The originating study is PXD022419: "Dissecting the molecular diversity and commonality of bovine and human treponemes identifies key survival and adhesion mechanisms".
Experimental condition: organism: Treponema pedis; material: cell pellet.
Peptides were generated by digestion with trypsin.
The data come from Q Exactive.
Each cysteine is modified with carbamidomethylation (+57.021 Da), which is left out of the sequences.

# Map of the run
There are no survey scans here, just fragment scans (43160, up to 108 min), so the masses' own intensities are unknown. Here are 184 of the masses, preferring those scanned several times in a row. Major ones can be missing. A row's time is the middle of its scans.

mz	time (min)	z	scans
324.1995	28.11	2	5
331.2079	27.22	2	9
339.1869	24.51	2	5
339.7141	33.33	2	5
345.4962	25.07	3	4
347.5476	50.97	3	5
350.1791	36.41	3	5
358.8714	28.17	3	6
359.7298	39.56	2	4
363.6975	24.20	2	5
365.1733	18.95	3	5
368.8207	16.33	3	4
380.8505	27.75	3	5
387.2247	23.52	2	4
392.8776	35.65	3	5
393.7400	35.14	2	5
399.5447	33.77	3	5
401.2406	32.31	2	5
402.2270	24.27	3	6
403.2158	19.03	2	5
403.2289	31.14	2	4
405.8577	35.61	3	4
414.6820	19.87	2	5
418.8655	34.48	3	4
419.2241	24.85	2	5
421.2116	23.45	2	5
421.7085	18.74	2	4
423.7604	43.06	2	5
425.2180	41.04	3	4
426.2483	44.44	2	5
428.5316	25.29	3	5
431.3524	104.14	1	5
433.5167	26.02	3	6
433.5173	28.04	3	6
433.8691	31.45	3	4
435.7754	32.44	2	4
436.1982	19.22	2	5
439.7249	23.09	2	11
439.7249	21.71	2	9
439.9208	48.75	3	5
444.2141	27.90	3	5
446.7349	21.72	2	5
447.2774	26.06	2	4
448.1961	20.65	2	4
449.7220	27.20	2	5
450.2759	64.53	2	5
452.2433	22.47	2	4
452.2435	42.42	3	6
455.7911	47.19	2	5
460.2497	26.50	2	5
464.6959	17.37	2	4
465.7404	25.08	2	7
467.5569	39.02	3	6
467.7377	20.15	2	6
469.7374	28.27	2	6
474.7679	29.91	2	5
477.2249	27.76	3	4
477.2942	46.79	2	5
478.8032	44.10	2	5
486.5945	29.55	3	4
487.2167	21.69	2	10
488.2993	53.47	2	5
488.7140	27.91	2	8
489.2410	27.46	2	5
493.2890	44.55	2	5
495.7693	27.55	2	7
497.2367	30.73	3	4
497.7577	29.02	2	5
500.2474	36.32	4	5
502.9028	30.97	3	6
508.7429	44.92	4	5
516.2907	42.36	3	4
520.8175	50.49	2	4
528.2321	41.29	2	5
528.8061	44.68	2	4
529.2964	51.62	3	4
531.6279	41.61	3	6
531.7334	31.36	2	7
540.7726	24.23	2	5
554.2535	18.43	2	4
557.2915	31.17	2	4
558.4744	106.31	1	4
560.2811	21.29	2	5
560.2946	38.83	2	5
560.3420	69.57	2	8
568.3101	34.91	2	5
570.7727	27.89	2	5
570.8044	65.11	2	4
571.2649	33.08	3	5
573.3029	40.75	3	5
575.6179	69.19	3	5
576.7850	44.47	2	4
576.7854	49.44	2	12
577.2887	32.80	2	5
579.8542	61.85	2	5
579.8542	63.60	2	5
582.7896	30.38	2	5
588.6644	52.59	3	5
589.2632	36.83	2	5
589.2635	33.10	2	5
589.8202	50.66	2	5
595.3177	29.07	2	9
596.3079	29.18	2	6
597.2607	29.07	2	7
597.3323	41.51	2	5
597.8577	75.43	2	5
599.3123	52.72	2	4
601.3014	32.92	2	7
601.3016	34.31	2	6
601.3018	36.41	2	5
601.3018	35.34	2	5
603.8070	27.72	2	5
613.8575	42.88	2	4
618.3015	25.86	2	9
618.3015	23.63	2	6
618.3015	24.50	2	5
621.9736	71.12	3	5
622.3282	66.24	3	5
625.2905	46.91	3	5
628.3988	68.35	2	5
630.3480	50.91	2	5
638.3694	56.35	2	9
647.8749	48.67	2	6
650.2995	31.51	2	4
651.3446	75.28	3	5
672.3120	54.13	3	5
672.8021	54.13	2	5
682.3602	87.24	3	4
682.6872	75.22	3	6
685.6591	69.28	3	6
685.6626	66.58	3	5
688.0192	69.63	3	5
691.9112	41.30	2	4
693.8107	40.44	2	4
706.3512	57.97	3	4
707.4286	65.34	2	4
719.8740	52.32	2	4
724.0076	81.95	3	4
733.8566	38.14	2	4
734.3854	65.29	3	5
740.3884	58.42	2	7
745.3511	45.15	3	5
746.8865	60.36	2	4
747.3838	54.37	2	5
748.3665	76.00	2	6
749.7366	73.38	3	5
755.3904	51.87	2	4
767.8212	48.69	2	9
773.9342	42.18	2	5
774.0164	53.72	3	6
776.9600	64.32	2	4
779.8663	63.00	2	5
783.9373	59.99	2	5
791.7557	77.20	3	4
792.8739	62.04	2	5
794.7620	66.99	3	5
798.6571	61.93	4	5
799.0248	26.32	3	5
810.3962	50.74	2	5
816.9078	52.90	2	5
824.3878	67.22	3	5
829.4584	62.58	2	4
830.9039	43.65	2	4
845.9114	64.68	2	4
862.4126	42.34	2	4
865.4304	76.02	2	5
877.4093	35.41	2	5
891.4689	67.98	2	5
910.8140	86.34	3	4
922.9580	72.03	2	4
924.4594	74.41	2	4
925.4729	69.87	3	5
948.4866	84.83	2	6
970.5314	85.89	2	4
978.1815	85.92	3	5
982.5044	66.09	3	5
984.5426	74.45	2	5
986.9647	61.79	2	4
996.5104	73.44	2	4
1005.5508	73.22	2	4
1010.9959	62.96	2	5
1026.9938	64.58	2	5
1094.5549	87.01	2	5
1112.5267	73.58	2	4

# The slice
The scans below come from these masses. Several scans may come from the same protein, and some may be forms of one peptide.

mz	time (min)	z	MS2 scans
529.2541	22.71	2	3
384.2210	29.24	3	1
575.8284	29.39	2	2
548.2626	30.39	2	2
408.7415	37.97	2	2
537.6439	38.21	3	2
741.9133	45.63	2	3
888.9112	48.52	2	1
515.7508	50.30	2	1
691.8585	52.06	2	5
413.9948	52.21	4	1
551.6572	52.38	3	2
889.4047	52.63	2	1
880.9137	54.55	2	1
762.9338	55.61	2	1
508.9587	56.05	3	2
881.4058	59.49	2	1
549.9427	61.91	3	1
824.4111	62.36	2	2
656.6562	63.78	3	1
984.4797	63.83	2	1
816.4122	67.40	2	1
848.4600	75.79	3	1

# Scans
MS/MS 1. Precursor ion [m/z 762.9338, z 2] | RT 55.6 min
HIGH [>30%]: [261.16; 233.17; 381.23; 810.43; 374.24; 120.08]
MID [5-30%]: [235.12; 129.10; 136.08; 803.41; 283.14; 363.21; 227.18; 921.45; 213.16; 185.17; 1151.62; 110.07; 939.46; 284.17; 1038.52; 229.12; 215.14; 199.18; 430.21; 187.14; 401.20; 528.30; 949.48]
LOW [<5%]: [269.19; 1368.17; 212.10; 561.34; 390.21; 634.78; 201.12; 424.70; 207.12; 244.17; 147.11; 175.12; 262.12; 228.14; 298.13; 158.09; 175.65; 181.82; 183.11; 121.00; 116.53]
Match: LFLLVEPANFPHK (firm, 99%)
Fragment ions: 261.16 b2 | 233.17 a2 | 381.23 y3 | 810.43 y7 | 374.24 b3 | 120.08 immonium F | 235.12 int(PH) | 129.10 y1-H2O | 283.14 int(PAN) | 363.21 y3-H2O | 227.18 int(LL) | 921.45 y8-H2O | 213.16 int(LV) | 185.17 int(LV-CO) | 1151.62 y10 | 110.07 immonium H | 939.46 y8 | 284.17 y2 | 1038.52 y9 | 229.12 int(VE) | 199.18 int(LL-CO) | 430.21 int(PANF) | 528.30 y4 | 201.12 int(VE-CO) | 207.12 int(PH-CO) | 147.11 y1 | 262.12 int(NF)

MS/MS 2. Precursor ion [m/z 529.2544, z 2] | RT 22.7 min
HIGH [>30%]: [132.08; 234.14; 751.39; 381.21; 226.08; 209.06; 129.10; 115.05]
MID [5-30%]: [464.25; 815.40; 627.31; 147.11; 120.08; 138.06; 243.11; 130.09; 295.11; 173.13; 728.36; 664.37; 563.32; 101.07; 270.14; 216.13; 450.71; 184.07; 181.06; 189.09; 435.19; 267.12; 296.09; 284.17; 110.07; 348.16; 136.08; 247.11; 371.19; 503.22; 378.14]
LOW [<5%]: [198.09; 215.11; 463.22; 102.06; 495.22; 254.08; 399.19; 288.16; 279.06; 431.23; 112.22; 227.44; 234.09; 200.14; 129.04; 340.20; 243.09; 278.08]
Match: NQSTVM[Oxidation]FSK (firm, 99%)
Fragment ions: 234.14 y2 | 751.39 y7-CH4SO | 381.21 y3 | 226.08 b2-NH3 | 129.10 y1-H2O | 464.25 y4-CH4SO | 815.40 y7 | 627.31 y5 | 147.11 y1 | 120.08 immonium F | 243.11 b2 | 130.09 y1-NH3 | 728.36 y6 | 664.37 y6-CH4SO | 563.32 y5-CH4SO | 101.07 immonium Q | 270.14 int(STV-H2O) | 216.13 y2-H2O | 435.19 int(STVM[Oxidation]) | 348.16 int(TVM[Oxidation]) | 215.11 a2 | 463.22 y8-H2O^2+ | 399.19 y7-H2O^2+ | 288.16 int(STV)

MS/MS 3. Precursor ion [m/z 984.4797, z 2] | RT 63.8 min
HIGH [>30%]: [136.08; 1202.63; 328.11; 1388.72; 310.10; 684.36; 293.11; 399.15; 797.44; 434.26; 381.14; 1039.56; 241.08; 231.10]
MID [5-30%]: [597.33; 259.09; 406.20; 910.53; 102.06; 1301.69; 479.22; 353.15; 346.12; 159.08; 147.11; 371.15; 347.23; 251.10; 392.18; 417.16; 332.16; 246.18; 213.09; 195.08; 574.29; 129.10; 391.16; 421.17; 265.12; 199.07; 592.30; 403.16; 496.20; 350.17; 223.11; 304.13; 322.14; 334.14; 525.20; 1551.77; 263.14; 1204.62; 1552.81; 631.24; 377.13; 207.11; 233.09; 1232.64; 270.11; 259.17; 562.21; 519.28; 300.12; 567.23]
Match: EESAYSVYEIISYSTVK (firm, 99%)
Fragment ions: 136.08 immonium Y | 1202.63 y10 | 328.11 b3-H2O | 1388.72 y12 | 684.36 y6 | 293.11 int(YE) | 399.15 b4-H2O | 797.44 y7 | 434.26 y4 | 1039.56 y9 | 241.08 b2-H2O | 231.10 a2 | 597.33 y5 | 259.09 b2 | 406.20 int(YEI) | 910.53 y8 | 102.06 a1 | 1301.69 y11 | 346.12 b3 | 159.08 int(SA) | 147.11 y1 | 347.23 y3 | 251.10 int(YS) | 392.18 int(VYE) | 417.16 b4 | 332.16 int(YSV-H2O) | 246.18 y2 | 129.10 y1-H2O | 265.12 int(YE-CO) | 350.17 int(YSV) | 223.11 int(YS-CO) | 304.13 int(SAY-H2O) | 322.14 int(SAY) | 1551.77 y13 | 263.14 int(VY) | 233.09 int(YS-H2O) | 562.21 b5-H2O | 519.28 int(YEII)

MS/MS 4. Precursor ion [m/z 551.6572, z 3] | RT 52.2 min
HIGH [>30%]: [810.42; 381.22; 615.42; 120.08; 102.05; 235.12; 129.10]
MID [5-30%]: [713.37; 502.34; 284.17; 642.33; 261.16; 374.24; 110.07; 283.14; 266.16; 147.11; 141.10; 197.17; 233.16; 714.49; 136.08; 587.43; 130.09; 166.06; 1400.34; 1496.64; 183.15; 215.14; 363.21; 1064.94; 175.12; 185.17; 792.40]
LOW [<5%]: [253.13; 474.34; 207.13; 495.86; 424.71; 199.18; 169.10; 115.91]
Against scan 1, this peptide measures about 128.10 Da heavier. Recurring here: that scan's y1, y2, y3 and y7. Shifted by that mass: scan 1's b3 to 502.34 (b4 here).
Match: KLFLLVEPANFPHK (firm, 99%)
Fragment ions: 810.42 y7 | 381.22 y3 | 615.42 b5 | 120.08 immonium F | 102.05 immonium E | 235.12 int(PH) | 129.10 y1-H2O | 713.37 y6 | 502.34 b4 | 284.17 y2 | 642.33 y5 | 261.16 int(LF) | 374.24 int(LFL) | 110.07 immonium H | 283.14 int(PAN) | 266.16 y2-H2O | 147.11 y1 | 141.10 int(PA-CO) | 233.16 int(LF-CO) | 714.49 b6 | 587.43 a5 | 130.09 y1-NH3 | 363.21 y3-H2O | 474.34 a4 | 207.13 int(PH-CO) | 169.10 int(PA)

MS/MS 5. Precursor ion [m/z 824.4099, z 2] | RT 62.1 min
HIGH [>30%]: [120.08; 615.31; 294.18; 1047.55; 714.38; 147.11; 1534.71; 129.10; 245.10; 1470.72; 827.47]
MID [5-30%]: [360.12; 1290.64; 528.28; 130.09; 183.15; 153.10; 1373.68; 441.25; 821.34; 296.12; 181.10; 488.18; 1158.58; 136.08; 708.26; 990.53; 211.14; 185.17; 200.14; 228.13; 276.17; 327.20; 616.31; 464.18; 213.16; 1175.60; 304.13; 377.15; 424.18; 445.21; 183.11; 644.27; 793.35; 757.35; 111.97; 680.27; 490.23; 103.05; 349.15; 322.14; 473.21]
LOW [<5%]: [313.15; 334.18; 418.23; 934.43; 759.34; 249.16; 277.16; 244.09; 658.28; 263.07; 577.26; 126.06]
Match: LPM[Oxidation]DQGYIVSSFFK (firm, 99%)
Fragment ions: 120.08 immonium F | 615.31 y5 | 294.18 y2 | 1047.55 y9 | 714.38 y6 | 147.11 y1 | 1534.71 y13 | 129.10 y1-H2O | 245.10 int(PM[Oxidation]) | 1470.72 y13-CH4SO | 827.47 y7 | 360.12 int(PM[Oxidation]D) | 1290.64 y11 | 528.28 y4 | 130.09 y1-NH3 | 183.15 a2 | 1373.68 y12-CH4SO | 441.25 y3 | 821.34 b7 | 488.18 int(PM[Oxidation]DQ) | 1158.58 y10-NH3 | 136.08 immonium Y | 708.26 int(PM[Oxidation]DQGY) | 990.53 y8 | 211.14 b2 | 185.17 int(IV-CO) | 276.17 y2-H2O | 464.18 int(DQGY) | 213.16 int(IV) | 1175.60 y10 | 304.13 int(SSF-H2O) | 793.35 a7 | 757.35 b7-CH4SO | 349.15 int(QGY) | 322.14 int(SSF) | 473.21 b4 | 334.18 int(GYI) | 934.43 b8 | 759.34 y13-NH3^2+ | 277.16 y2-NH3 | 244.09 int(DQ) | 658.28 b6 | 263.07 int(M[Oxidation]D)

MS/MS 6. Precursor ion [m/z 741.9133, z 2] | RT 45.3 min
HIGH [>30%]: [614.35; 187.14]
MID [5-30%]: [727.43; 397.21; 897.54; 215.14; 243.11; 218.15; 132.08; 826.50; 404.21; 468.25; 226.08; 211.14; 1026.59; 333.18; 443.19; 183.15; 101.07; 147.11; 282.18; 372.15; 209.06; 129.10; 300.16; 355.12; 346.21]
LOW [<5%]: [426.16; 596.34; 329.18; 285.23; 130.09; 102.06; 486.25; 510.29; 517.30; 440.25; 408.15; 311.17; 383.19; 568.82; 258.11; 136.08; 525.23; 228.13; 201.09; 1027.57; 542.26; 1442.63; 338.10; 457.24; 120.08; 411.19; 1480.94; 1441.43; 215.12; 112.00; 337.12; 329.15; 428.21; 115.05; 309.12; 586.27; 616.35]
Match: TLNQEAVIPLADAK (firm, 99%)
Fragment ions: 614.35 y6 | 187.14 a2 | 727.43 y7 | 397.21 int(PLAD) | 897.54 y9 | 215.14 b2 | 243.11 int(NQ) | 218.15 y2 | 826.50 y8 | 404.21 y4 | 468.25 int(PLADA) | 211.14 int(IP) | 1026.59 y10 | 333.18 y3 | 443.19 int(NQEA) | 183.15 int(IP-CO) | 101.07 immonium Q | 147.11 y1 | 282.18 int(PLA) | 372.15 int(NQE) | 129.10 y1-H2O | 300.16 int(EAV) | 596.34 y6-H2O | 329.18 b3 | 130.09 y1-NH3 | 102.06 immonium E | 517.30 y5 | 311.17 b3-H2O | 568.82 y11-H2O^2+ | 258.11 int(QE) | 228.13 int(LN) | 201.09 int(EA) | 457.24 b4 | 329.15 int(QEA) | 428.21 int(QEAV)

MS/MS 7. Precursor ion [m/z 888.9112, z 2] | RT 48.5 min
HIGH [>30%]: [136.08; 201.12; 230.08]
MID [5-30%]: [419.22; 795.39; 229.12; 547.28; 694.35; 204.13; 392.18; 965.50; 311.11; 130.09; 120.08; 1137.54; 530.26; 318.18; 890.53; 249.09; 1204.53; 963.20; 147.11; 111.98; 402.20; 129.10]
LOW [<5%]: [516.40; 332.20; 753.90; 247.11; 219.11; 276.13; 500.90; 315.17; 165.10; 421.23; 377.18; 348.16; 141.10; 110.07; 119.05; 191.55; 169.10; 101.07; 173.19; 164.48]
Match: DIYM[Oxidation]TGDGLTFQTNGK (firm, 99%)
Fragment ions: 136.08 immonium Y | 201.12 a2 | 419.22 y4 | 795.39 y7 | 229.12 b2 | 547.28 y5 | 694.35 y6 | 204.13 y2 | 392.18 b3 | 965.50 y9 | 311.11 int(YM[Oxidation]) | 130.09 y1-NH3 | 120.08 immonium F | 1137.54 y11 | 530.26 y5-NH3 | 318.18 y3 | 249.09 int(M[Oxidation]T) | 147.11 y1 | 402.20 y4-NH3 | 129.10 y1-H2O | 276.13 int(FQ) | 377.18 int(TFQ) | 101.07 immonium Q

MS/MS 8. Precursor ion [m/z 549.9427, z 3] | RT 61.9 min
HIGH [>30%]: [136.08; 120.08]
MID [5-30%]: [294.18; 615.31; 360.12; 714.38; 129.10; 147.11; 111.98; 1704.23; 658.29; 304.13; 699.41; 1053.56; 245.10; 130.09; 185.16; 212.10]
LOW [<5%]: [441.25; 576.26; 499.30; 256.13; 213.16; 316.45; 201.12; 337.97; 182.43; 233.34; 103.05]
The same neutral mass as scan 5, at another charge and at about the same time. Shared peaks include scan 5's b6, y1, y2, y3, y5 and y6.
Match: LPM[Oxidation]DQGYIVSSFFK (good, 90%)
Fragment ions: 136.08 immonium Y | 120.08 immonium F | 294.18 y2 | 615.31 y5 | 360.12 int(PM[Oxidation]D) | 714.38 y6 | 129.10 y1-H2O | 147.11 y1 | 658.29 b6 | 245.10 int(PM[Oxidation]) | 130.09 y1-NH3 | 185.16 int(IV-CO) | 441.25 y3 | 256.13 y4-NH3^2+ | 213.16 int(IV)

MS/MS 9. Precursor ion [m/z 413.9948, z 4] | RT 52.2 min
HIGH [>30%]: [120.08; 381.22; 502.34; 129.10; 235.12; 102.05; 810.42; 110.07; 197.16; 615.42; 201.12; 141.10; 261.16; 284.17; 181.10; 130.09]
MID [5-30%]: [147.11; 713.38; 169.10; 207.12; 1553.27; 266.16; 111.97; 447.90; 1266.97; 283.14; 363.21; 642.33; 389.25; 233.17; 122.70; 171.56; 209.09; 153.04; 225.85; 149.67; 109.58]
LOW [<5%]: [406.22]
The same neutral mass as scan 4, in a different charge state and at about the same time. Shared peaks include scan 4's b4, b5, y1, y2, y3, y5, y6 and y7.
Match: KLFLLVEPANFPHK (firm, 99%)
Fragment ions: 120.08 immonium F | 381.22 y3 | 502.34 b4 | 129.10 y1-H2O | 235.12 int(PH) | 102.05 immonium E | 810.42 y7 | 110.07 immonium H | 615.42 b5 | 141.10 int(PA-CO) | 261.16 int(LF) | 284.17 y2 | 130.09 y1-NH3 | 147.11 y1 | 713.38 y6 | 169.10 int(PA) | 207.12 int(PH-CO) | 266.16 y2-H2O | 283.14 int(PAN) | 363.21 y3-H2O | 642.33 y5 | 389.25 b3 | 233.17 int(LF-CO)

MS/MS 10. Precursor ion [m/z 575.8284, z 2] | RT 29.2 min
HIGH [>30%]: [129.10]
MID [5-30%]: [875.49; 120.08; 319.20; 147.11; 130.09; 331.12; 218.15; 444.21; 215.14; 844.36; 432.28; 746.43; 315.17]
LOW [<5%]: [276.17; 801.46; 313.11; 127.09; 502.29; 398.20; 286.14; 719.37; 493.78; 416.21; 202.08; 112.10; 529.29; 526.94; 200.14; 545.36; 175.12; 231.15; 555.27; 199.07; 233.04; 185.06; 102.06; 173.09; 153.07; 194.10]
Match: FKESNIITAK (firm, 99%)
Fragment ions: 129.10 y1-H2O | 875.49 y8 | 120.08 immonium F | 319.20 y3 | 147.11 y1 | 130.09 y1-NH3 | 331.12 int(ESN) | 218.15 y2 | 444.21 int(ESNI) | 215.14 int(IT) | 432.28 y4 | 746.43 y7 | 315.17 int(SNI) | 276.17 b2 | 313.11 int(ESN-H2O) | 502.29 y9^2+ | 719.37 b6 | 493.78 y9-NH3^2+ | 202.08 int(SN) | 200.14 y2-H2O | 545.36 y5 | 102.06 immonium E | 173.09 int(TA)

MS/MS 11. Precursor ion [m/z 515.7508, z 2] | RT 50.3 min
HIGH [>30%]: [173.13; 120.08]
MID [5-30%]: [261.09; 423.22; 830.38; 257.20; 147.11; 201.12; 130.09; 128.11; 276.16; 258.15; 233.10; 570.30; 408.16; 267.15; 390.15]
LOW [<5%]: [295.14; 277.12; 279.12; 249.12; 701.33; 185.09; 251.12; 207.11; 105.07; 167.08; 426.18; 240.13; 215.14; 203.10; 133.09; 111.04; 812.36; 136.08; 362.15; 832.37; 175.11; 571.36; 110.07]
Match: SIEMFFEK (firm, 99%)
Fragment ions: 173.13 a2 | 120.08 immonium F | 261.09 int(EM) | 423.22 y3 | 830.38 y6 | 147.11 y1 | 201.12 b2 | 130.09 y1-NH3 | 276.16 y2 | 258.15 y2-H2O | 233.10 int(EM-CO) | 570.30 y4 | 408.16 int(EMF) | 267.15 int(FF-CO) | 390.15 int(EMF-H2O) | 295.14 int(FF) | 277.12 int(FE) | 279.12 int(MF) | 249.12 int(FE-CO) | 701.33 y5 | 251.12 int(MF-CO) | 426.18 int(MFF)

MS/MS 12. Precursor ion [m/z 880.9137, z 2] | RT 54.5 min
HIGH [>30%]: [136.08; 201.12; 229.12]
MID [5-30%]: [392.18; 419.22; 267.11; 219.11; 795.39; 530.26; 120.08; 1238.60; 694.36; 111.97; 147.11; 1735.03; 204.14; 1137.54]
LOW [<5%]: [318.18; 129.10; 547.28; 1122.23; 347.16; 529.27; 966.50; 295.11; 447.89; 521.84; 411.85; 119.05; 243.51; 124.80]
Relative to scan 7, the neutral mass is about 16.00 Da lighter. Recurring here: scan 7's y1, y2, y3, y4, y5, y6, y7 and y11.
Match: DIYMTGDGLTFQTNGK (firm, 99%)
Fragment ions: 136.08 immonium Y | 201.12 a2 | 229.12 b2 | 392.18 b3 | 419.22 y4 | 267.11 int(YM-CO) | 795.39 y7 | 530.26 y5-NH3 | 120.08 immonium F | 1238.60 y12 | 694.36 y6 | 147.11 y1 | 204.14 y2 | 1137.54 y11 | 318.18 y3 | 129.10 y1-H2O | 547.28 y5 | 529.27 y5-H2O | 295.11 int(YM)

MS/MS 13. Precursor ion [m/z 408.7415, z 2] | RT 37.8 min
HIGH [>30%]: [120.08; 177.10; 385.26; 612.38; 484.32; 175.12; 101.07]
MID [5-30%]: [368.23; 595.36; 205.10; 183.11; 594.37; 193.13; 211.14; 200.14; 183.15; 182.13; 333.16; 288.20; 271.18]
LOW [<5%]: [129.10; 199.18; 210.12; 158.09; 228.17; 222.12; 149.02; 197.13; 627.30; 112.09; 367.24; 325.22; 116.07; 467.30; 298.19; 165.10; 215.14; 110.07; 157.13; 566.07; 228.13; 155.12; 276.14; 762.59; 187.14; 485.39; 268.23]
Match: GFQVPLR (firm, 99%)
Fragment ions: 120.08 immonium F | 177.10 a2 | 385.26 y3 | 612.38 y5 | 484.32 y4 | 175.12 y1 | 368.23 y3-NH3 | 595.36 y5-NH3 | 205.10 b2 | 211.14 int(PL) | 200.14 int(QV-CO) | 183.15 int(PL-CO) | 333.16 b3 | 288.20 y2 | 271.18 y2-NH3 | 158.09 y1-NH3 | 197.13 int(VP) | 112.09 immonium R-NH3 | 367.24 y3-H2O | 467.30 y4-NH3 | 228.13 int(QV) | 276.14 int(FQ)

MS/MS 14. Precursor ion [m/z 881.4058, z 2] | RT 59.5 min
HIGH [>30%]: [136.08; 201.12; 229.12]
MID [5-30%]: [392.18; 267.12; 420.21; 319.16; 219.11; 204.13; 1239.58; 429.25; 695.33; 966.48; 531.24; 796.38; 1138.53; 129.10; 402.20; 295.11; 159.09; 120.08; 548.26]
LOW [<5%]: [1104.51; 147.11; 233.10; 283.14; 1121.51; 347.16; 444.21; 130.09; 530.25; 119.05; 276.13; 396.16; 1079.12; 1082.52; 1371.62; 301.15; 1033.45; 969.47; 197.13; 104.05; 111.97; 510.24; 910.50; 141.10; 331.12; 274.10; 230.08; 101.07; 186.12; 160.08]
Relative to scan 12, the neutral mass is about 0.98 Da heavier. The peaks in common include scan 12's b2, b3, y1 and y2. Moved by the same mass: scan 12's y3 to 319.16, y4 to 420.21, y5 to 548.26, y6 to 695.33, y7 to 796.38.
Match: DIYMTGDGLTFQTN[Deamidated]GK (firm, 99%)
Fragment ions: 136.08 immonium Y | 201.12 a2 | 229.12 b2 | 392.18 b3 | 267.12 int(YM-CO) | 420.21 y4 | 319.16 y3 | 204.13 y2 | 1239.58 y12 | 695.33 y6 | 966.48 y9 | 531.24 y5-NH3 | 796.38 y7 | 1138.53 y11 | 129.10 y1-H2O | 402.20 y4-H2O | 295.11 int(YM) | 120.08 immonium F | 548.26 y5 | 147.11 y1 | 233.10 int(MT) | 1121.51 y11-NH3 | 130.09 y1-NH3 | 530.25 y5-H2O | 276.13 int(FQ) | 396.16 int(YMT) | 301.15 y3-H2O | 104.05 immonium M | 331.12 int(TGDG) | 274.10 int(TGD) | 230.08 int(GDG) | 101.07 immonium Q | 186.12 y2-H2O

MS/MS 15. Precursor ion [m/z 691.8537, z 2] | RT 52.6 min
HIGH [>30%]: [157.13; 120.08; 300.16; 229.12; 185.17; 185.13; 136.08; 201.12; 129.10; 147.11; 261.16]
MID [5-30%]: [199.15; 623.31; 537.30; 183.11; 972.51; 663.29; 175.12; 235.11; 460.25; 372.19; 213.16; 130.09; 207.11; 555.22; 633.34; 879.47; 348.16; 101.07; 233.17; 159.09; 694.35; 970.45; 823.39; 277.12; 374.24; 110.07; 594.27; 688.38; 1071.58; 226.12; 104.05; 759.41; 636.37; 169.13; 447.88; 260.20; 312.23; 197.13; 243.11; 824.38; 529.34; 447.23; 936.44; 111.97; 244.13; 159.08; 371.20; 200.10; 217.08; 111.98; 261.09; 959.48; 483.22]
Match: AIDLFEAYAQNK (firm, 99%)
Fragment ions: 157.13 a2 | 120.08 immonium F | 300.16 b3 | 229.12 int(ID) | 185.13 b2 | 136.08 immonium Y | 201.12 int(ID-CO) | 129.10 y1-H2O | 147.11 y1 | 261.16 y2 | 623.31 y5 | 235.11 int(AY) | 460.25 y4 | 372.19 y3-NH3 | 130.09 y1-NH3 | 207.11 int(AY-CO) | 348.16 int(FEA) | 101.07 immonium Q | 694.35 y6 | 970.45 y8 | 823.39 y7 | 277.12 int(FE) | 243.11 int(QN) | 244.13 y2-NH3 | 371.20 y3-H2O | 200.10 int(AQ)

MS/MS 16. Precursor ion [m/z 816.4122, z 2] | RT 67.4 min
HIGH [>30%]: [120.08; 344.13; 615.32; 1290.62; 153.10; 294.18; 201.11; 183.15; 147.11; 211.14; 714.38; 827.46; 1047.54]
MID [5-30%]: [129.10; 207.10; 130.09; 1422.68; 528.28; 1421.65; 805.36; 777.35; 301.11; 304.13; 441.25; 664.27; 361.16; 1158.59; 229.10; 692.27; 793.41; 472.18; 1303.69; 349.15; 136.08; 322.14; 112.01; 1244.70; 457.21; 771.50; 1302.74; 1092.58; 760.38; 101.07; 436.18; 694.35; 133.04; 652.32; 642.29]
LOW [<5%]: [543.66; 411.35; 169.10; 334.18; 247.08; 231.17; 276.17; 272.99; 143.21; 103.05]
Relative to scan 5, the neutral mass is about 16.00 Da lighter. The peaks in common include that scan's y2, y3, y4, y5, y6, y7, y9 and y11. Moved by the same mass: scan 5's b4 to 457.21, b6 to 642.29, b7 to 805.36.
Match: LPMDQGYIVSSFFK (firm, 99%)
Fragment ions: 120.08 immonium F | 344.13 int(PMD) | 615.32 y5 | 1290.62 y11 | 294.18 y2 | 201.11 int(PM-CO) | 183.15 a2 | 147.11 y1 | 211.14 b2 | 714.38 y6 | 827.46 y7 | 1047.54 y9 | 129.10 y1-H2O | 130.09 y1-NH3 | 528.28 y4 | 805.36 b7 | 301.11 int(DQG) | 304.13 int(SSF-H2O) | 441.25 y3 | 1158.59 y10-NH3 | 229.10 int(PM) | 692.27 int(PMDQGY) | 472.18 int(PMDQ) | 349.15 int(QGY) | 136.08 immonium Y | 322.14 int(SSF) | 457.21 b4 | 101.07 immonium Q | 642.29 b6 | 334.18 int(GYI) | 247.08 int(MD) | 276.17 y2-H2O

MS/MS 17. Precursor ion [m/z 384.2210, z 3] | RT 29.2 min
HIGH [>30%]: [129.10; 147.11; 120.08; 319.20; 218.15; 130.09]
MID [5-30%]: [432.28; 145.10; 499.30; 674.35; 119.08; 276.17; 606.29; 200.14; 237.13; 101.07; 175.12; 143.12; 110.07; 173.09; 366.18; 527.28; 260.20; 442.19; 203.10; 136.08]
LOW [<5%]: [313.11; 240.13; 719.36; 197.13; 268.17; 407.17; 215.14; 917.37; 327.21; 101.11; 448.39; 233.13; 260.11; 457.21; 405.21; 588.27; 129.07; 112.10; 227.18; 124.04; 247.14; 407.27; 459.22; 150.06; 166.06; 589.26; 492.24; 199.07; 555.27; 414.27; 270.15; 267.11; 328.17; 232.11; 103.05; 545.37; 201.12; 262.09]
The same neutral mass as scan 10, in a different charge state and at about the same time. The peaks in common include that scan's b2, y1, y2, y3, y4 and y5.
Match: FKESNIITAK (firm, 99%)
Fragment ions: 129.10 y1-H2O | 147.11 y1 | 120.08 immonium F | 319.20 y3 | 218.15 y2 | 130.09 y1-NH3 | 432.28 y4 | 145.10 int(TA-CO) | 276.17 b2 | 606.29 b5 | 200.14 y2-H2O | 173.09 int(TA) | 197.13 int(IT-H2O) | 215.14 int(IT) | 101.11 immonium K | 405.21 b3 | 227.18 int(II) | 459.22 int(KESN) | 589.26 b5-NH3 | 492.24 b4 | 414.27 y4-H2O | 545.37 y5 | 201.12 y2-NH3

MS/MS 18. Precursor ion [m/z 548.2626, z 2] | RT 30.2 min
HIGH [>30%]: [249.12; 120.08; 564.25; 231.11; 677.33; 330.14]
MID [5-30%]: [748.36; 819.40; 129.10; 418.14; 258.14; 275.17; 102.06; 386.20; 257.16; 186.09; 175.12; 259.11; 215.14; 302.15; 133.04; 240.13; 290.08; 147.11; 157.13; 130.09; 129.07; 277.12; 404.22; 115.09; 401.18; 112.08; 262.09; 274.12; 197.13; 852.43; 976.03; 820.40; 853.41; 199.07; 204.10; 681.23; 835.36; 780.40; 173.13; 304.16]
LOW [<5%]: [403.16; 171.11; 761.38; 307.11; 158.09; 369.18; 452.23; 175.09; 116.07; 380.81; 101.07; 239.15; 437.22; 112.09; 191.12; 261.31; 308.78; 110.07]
Match: EFAAICEQK (firm, 99%)
Fragment ions: 249.12 a2 | 120.08 immonium F | 564.25 y4 | 677.33 y5 | 330.14 b3-H2O | 748.36 y6 | 819.40 y7 | 129.10 y1-H2O | 418.14 int(CEQ) | 258.14 y2-NH3 | 275.17 y2 | 102.06 a1 | 386.20 y3-H2O | 257.16 y2-H2O | 259.11 b2-H2O | 133.04 immonium C(cam) | 290.08 int(CE) | 147.11 y1 | 130.09 y1-NH3 | 277.12 b2 | 404.22 y3 | 401.18 b4-H2O | 262.09 int(CE-CO) | 274.12 int(IC) | 403.16 int(ICE) | 101.07 immonium Q

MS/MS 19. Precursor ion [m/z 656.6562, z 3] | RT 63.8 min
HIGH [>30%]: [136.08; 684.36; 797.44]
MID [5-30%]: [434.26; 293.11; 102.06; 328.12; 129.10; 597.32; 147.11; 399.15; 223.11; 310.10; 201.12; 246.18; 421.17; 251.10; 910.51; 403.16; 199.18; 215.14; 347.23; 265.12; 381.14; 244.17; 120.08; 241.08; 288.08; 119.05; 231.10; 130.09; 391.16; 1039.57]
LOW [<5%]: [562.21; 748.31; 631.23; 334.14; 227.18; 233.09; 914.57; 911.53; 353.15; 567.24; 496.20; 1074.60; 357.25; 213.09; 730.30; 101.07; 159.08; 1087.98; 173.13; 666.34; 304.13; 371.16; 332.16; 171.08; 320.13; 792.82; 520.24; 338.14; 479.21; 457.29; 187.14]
The same neutral mass as scan 3, in a different charge state and at about the same time. The peaks in common include that scan's y2, y3, y4, y5, y6, y7, y8 and y9.
Match: EESAYSVYEIISYSTVK (firm, 99%)
Fragment ions: 136.08 immonium Y | 684.36 y6 | 797.44 y7 | 434.26 y4 | 293.11 int(YE) | 102.06 a1 | 328.12 b3-H2O | 129.10 y1-H2O | 597.32 y5 | 147.11 y1 | 399.15 b4-H2O | 223.11 int(YS-CO) | 201.12 int(IS) | 246.18 y2 | 251.10 int(YS) | 910.51 y8 | 199.18 int(II-CO) | 347.23 y3 | 265.12 int(YE-CO) | 241.08 b2-H2O | 231.10 a2 | 130.09 y1-NH3 | 1039.57 y9 | 562.21 b5-H2O | 748.31 b7-H2O | 227.18 int(II) | 233.09 int(YS-H2O) | 159.08 int(SA) | 173.13 int(IS-CO) | 666.34 y6-H2O | 320.13 int(SYS-H2O) | 338.14 int(SYS) | 479.21 int(SVYE)

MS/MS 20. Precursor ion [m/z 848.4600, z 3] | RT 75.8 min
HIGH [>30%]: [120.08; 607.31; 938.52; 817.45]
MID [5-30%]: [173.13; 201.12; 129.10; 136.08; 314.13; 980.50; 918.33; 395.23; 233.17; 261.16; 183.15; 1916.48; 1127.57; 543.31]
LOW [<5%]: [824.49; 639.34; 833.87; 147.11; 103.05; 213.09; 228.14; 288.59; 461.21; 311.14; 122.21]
Match: TVVKPEGINFAFLFYPLPDTFK (good, 90%)
Fragment ions: 120.08 immonium F | 607.31 y5 | 938.52 b9 | 817.45 y7 | 173.13 a2 | 201.12 b2 | 129.10 y1-H2O | 136.08 immonium Y | 314.13 int(PDT) | 980.50 y8 | 395.23 y3 | 233.17 int(FL-CO) | 261.16 int(FL) | 1127.57 y9 | 543.31 b10^2+ | 824.49 b8 | 147.11 y1 | 213.09 int(PD) | 228.14 int(IN) | 461.21 int(PDTF) | 311.14 int(FY)

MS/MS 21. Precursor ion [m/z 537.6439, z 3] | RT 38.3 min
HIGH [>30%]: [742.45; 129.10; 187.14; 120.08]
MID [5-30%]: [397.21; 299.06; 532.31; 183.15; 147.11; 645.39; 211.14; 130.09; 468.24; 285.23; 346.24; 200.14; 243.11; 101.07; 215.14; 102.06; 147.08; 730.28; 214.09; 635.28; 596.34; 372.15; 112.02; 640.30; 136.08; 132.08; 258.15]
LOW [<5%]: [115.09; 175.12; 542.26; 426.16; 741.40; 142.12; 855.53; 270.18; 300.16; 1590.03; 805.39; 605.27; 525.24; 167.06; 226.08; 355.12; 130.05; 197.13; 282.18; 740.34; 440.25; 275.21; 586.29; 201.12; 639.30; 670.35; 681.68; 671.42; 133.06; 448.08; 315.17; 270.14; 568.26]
Relative to scan 6, the neutral mass is about 128.10 Da heavier. Shared peaks include scan 6's b2 and y1. Moved by the same mass: scan 6's y2 to 346.24 (y3 here), y4 to 532.31 (y5 here), y5 to 645.39 (y6 here), y6 to 742.45 (y7 here), y7 to 855.53 (y8 here).
Match: TLNQEAVIPLADAKK (firm, 99%)
Fragment ions: 742.45 y7 | 129.10 y1-H2O | 187.14 a2 | 397.21 int(PLAD) | 532.31 y5 | 183.15 int(IP-CO) | 147.11 y1 | 645.39 y6 | 211.14 int(IP) | 130.09 y1-NH3 | 468.24 int(PLADA) | 346.24 y3 | 200.14 int(AK) | 243.11 int(NQ) | 101.07 immonium Q | 215.14 b2 | 102.06 immonium E | 596.34 int(PLADAK) | 372.15 int(NQE) | 640.30 b6-NH3 | 258.15 y5-NH3^2+ | 855.53 y8 | 300.16 int(EAV) | 197.13 b2-H2O | 282.18 int(PLA) | 275.21 y2 | 586.29 b5 | 639.30 b6-H2O | 315.17 int(DAK)

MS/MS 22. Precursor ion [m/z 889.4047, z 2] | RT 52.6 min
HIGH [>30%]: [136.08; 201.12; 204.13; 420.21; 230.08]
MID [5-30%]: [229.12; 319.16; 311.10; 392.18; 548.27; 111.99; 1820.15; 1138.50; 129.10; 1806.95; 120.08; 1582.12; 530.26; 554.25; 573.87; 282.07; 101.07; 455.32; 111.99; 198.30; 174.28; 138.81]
Relative to scan 7, the neutral mass is about 0.99 Da heavier. Recurring here: that scan's b2, b3 and y2. Shifted by that mass: that scan's y3 to 319.16, y4 to 420.21, y5 to 548.27.
Match: DIYM[Oxidation]TGDGLTFQTN[Deamidated]GK (good, 90%)
Fragment ions: 136.08 immonium Y | 201.12 a2 | 204.13 y2 | 420.21 y4 | 229.12 b2 | 319.16 y3 | 311.10 int(YM[Oxidation]) | 392.18 b3 | 548.27 y5 | 129.10 y1-H2O | 120.08 immonium F | 530.26 y5-H2O | 101.07 immonium Q

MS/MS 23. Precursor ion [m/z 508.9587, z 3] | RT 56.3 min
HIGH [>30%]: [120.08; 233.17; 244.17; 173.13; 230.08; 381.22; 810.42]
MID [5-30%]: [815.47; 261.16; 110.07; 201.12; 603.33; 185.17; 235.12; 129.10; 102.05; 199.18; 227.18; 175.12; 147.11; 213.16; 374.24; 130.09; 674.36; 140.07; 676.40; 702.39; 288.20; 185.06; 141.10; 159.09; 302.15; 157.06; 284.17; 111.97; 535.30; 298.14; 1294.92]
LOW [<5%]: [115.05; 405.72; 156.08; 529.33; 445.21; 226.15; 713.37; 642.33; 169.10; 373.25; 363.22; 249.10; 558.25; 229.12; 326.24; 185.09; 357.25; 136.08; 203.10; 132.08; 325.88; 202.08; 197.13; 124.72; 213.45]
Same neutral mass as scan 1, in a different charge state. Shared peaks include scan 1's b2, b3, y1, y2, y3 and y7.
Match: LFLLVEPANFPHK (firm, 99%)
Fragment ions: 120.08 immonium F | 233.17 a2 | 381.22 y3 | 810.42 y7 | 261.16 b2 | 110.07 immonium H | 129.10 y1-H2O | 102.05 immonium E | 147.11 y1 | 374.24 b3 | 130.09 y1-NH3 | 284.17 y2 | 298.14 int(EPA) | 405.72 y7^2+ | 713.37 y6 | 642.33 y5 | 363.22 y3-H2O | 326.24 int(LLV)

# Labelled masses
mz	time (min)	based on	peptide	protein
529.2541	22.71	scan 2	NQSTVM[Oxidation]FSK	Uncharacterized protein (S6A1Q5)
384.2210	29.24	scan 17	FKESNIITAK	Uncharacterized protein (S6A1Q5)
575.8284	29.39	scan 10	FKESNIITAK	Uncharacterized protein (S6A1Q5)
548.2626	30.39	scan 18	EFAAICEQK	Uncharacterized protein (S6A1Q5)
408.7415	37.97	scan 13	GFQVPLR	Uncharacterized protein (S6A1Q5)
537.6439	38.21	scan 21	TLNQEAVIPLADAKK	Uncharacterized protein (S6A1Q5)
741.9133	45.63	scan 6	TLNQEAVIPLADAK	Uncharacterized protein (S6A1Q5)
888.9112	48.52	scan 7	DIYM[Oxidation]TGDGLTFQTNGK	Uncharacterized protein (S6A1Q5)
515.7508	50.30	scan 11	SIEMFFEK	Uncharacterized protein (S6A1Q5)
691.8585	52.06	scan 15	AIDLFEAYAQNK	Uncharacterized protein (S6A1Q5)
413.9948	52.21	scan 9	KLFLLVEPANFPHK	Uncharacterized protein (S6A1Q5)
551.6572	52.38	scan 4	KLFLLVEPANFPHK	Uncharacterized protein (S6A1Q5)
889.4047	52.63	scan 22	DIYM[Oxidation]TGDGLTFQTN[Deamidated]GK	Uncharacterized protein (S6A1Q5)
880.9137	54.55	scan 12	DIYMTGDGLTFQTNGK	Uncharacterized protein (S6A1Q5)
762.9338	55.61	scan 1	LFLLVEPANFPHK	Uncharacterized protein (S6A1Q5)
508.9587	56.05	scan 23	LFLLVEPANFPHK	Uncharacterized protein (S6A1Q5)
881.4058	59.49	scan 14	DIYMTGDGLTFQTN[Deamidated]GK	Uncharacterized protein (S6A1Q5)
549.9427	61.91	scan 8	LPM[Oxidation]DQGYIVSSFFK	Uncharacterized protein (S6A1Q5)
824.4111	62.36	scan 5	LPM[Oxidation]DQGYIVSSFFK	Uncharacterized protein (S6A1Q5)
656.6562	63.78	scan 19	EESAYSVYEIISYSTVK	Uncharacterized protein (S6A1Q5)
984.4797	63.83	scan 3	EESAYSVYEIISYSTVK	Uncharacterized protein (S6A1Q5)
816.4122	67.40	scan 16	LPMDQGYIVSSFFK	Uncharacterized protein (S6A1Q5)
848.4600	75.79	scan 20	TVVKPEGINFAFLFYPLPDTFK	Uncharacterized protein (S6A1Q5)

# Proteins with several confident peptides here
- Scans 1, 2, 3, 4, 5, 6, 7, 8, 9, 10, 11, 12, 13, 14, 15, 16, 17, 18, 19, 20, 21, 22 and 23: 14 peptides of Uncharacterized protein (TPE_2369, S6A1Q5, Treponema pedis). These scans cover residues 6-78, 88-113, 123-167 and 171-179 of its 185 residues.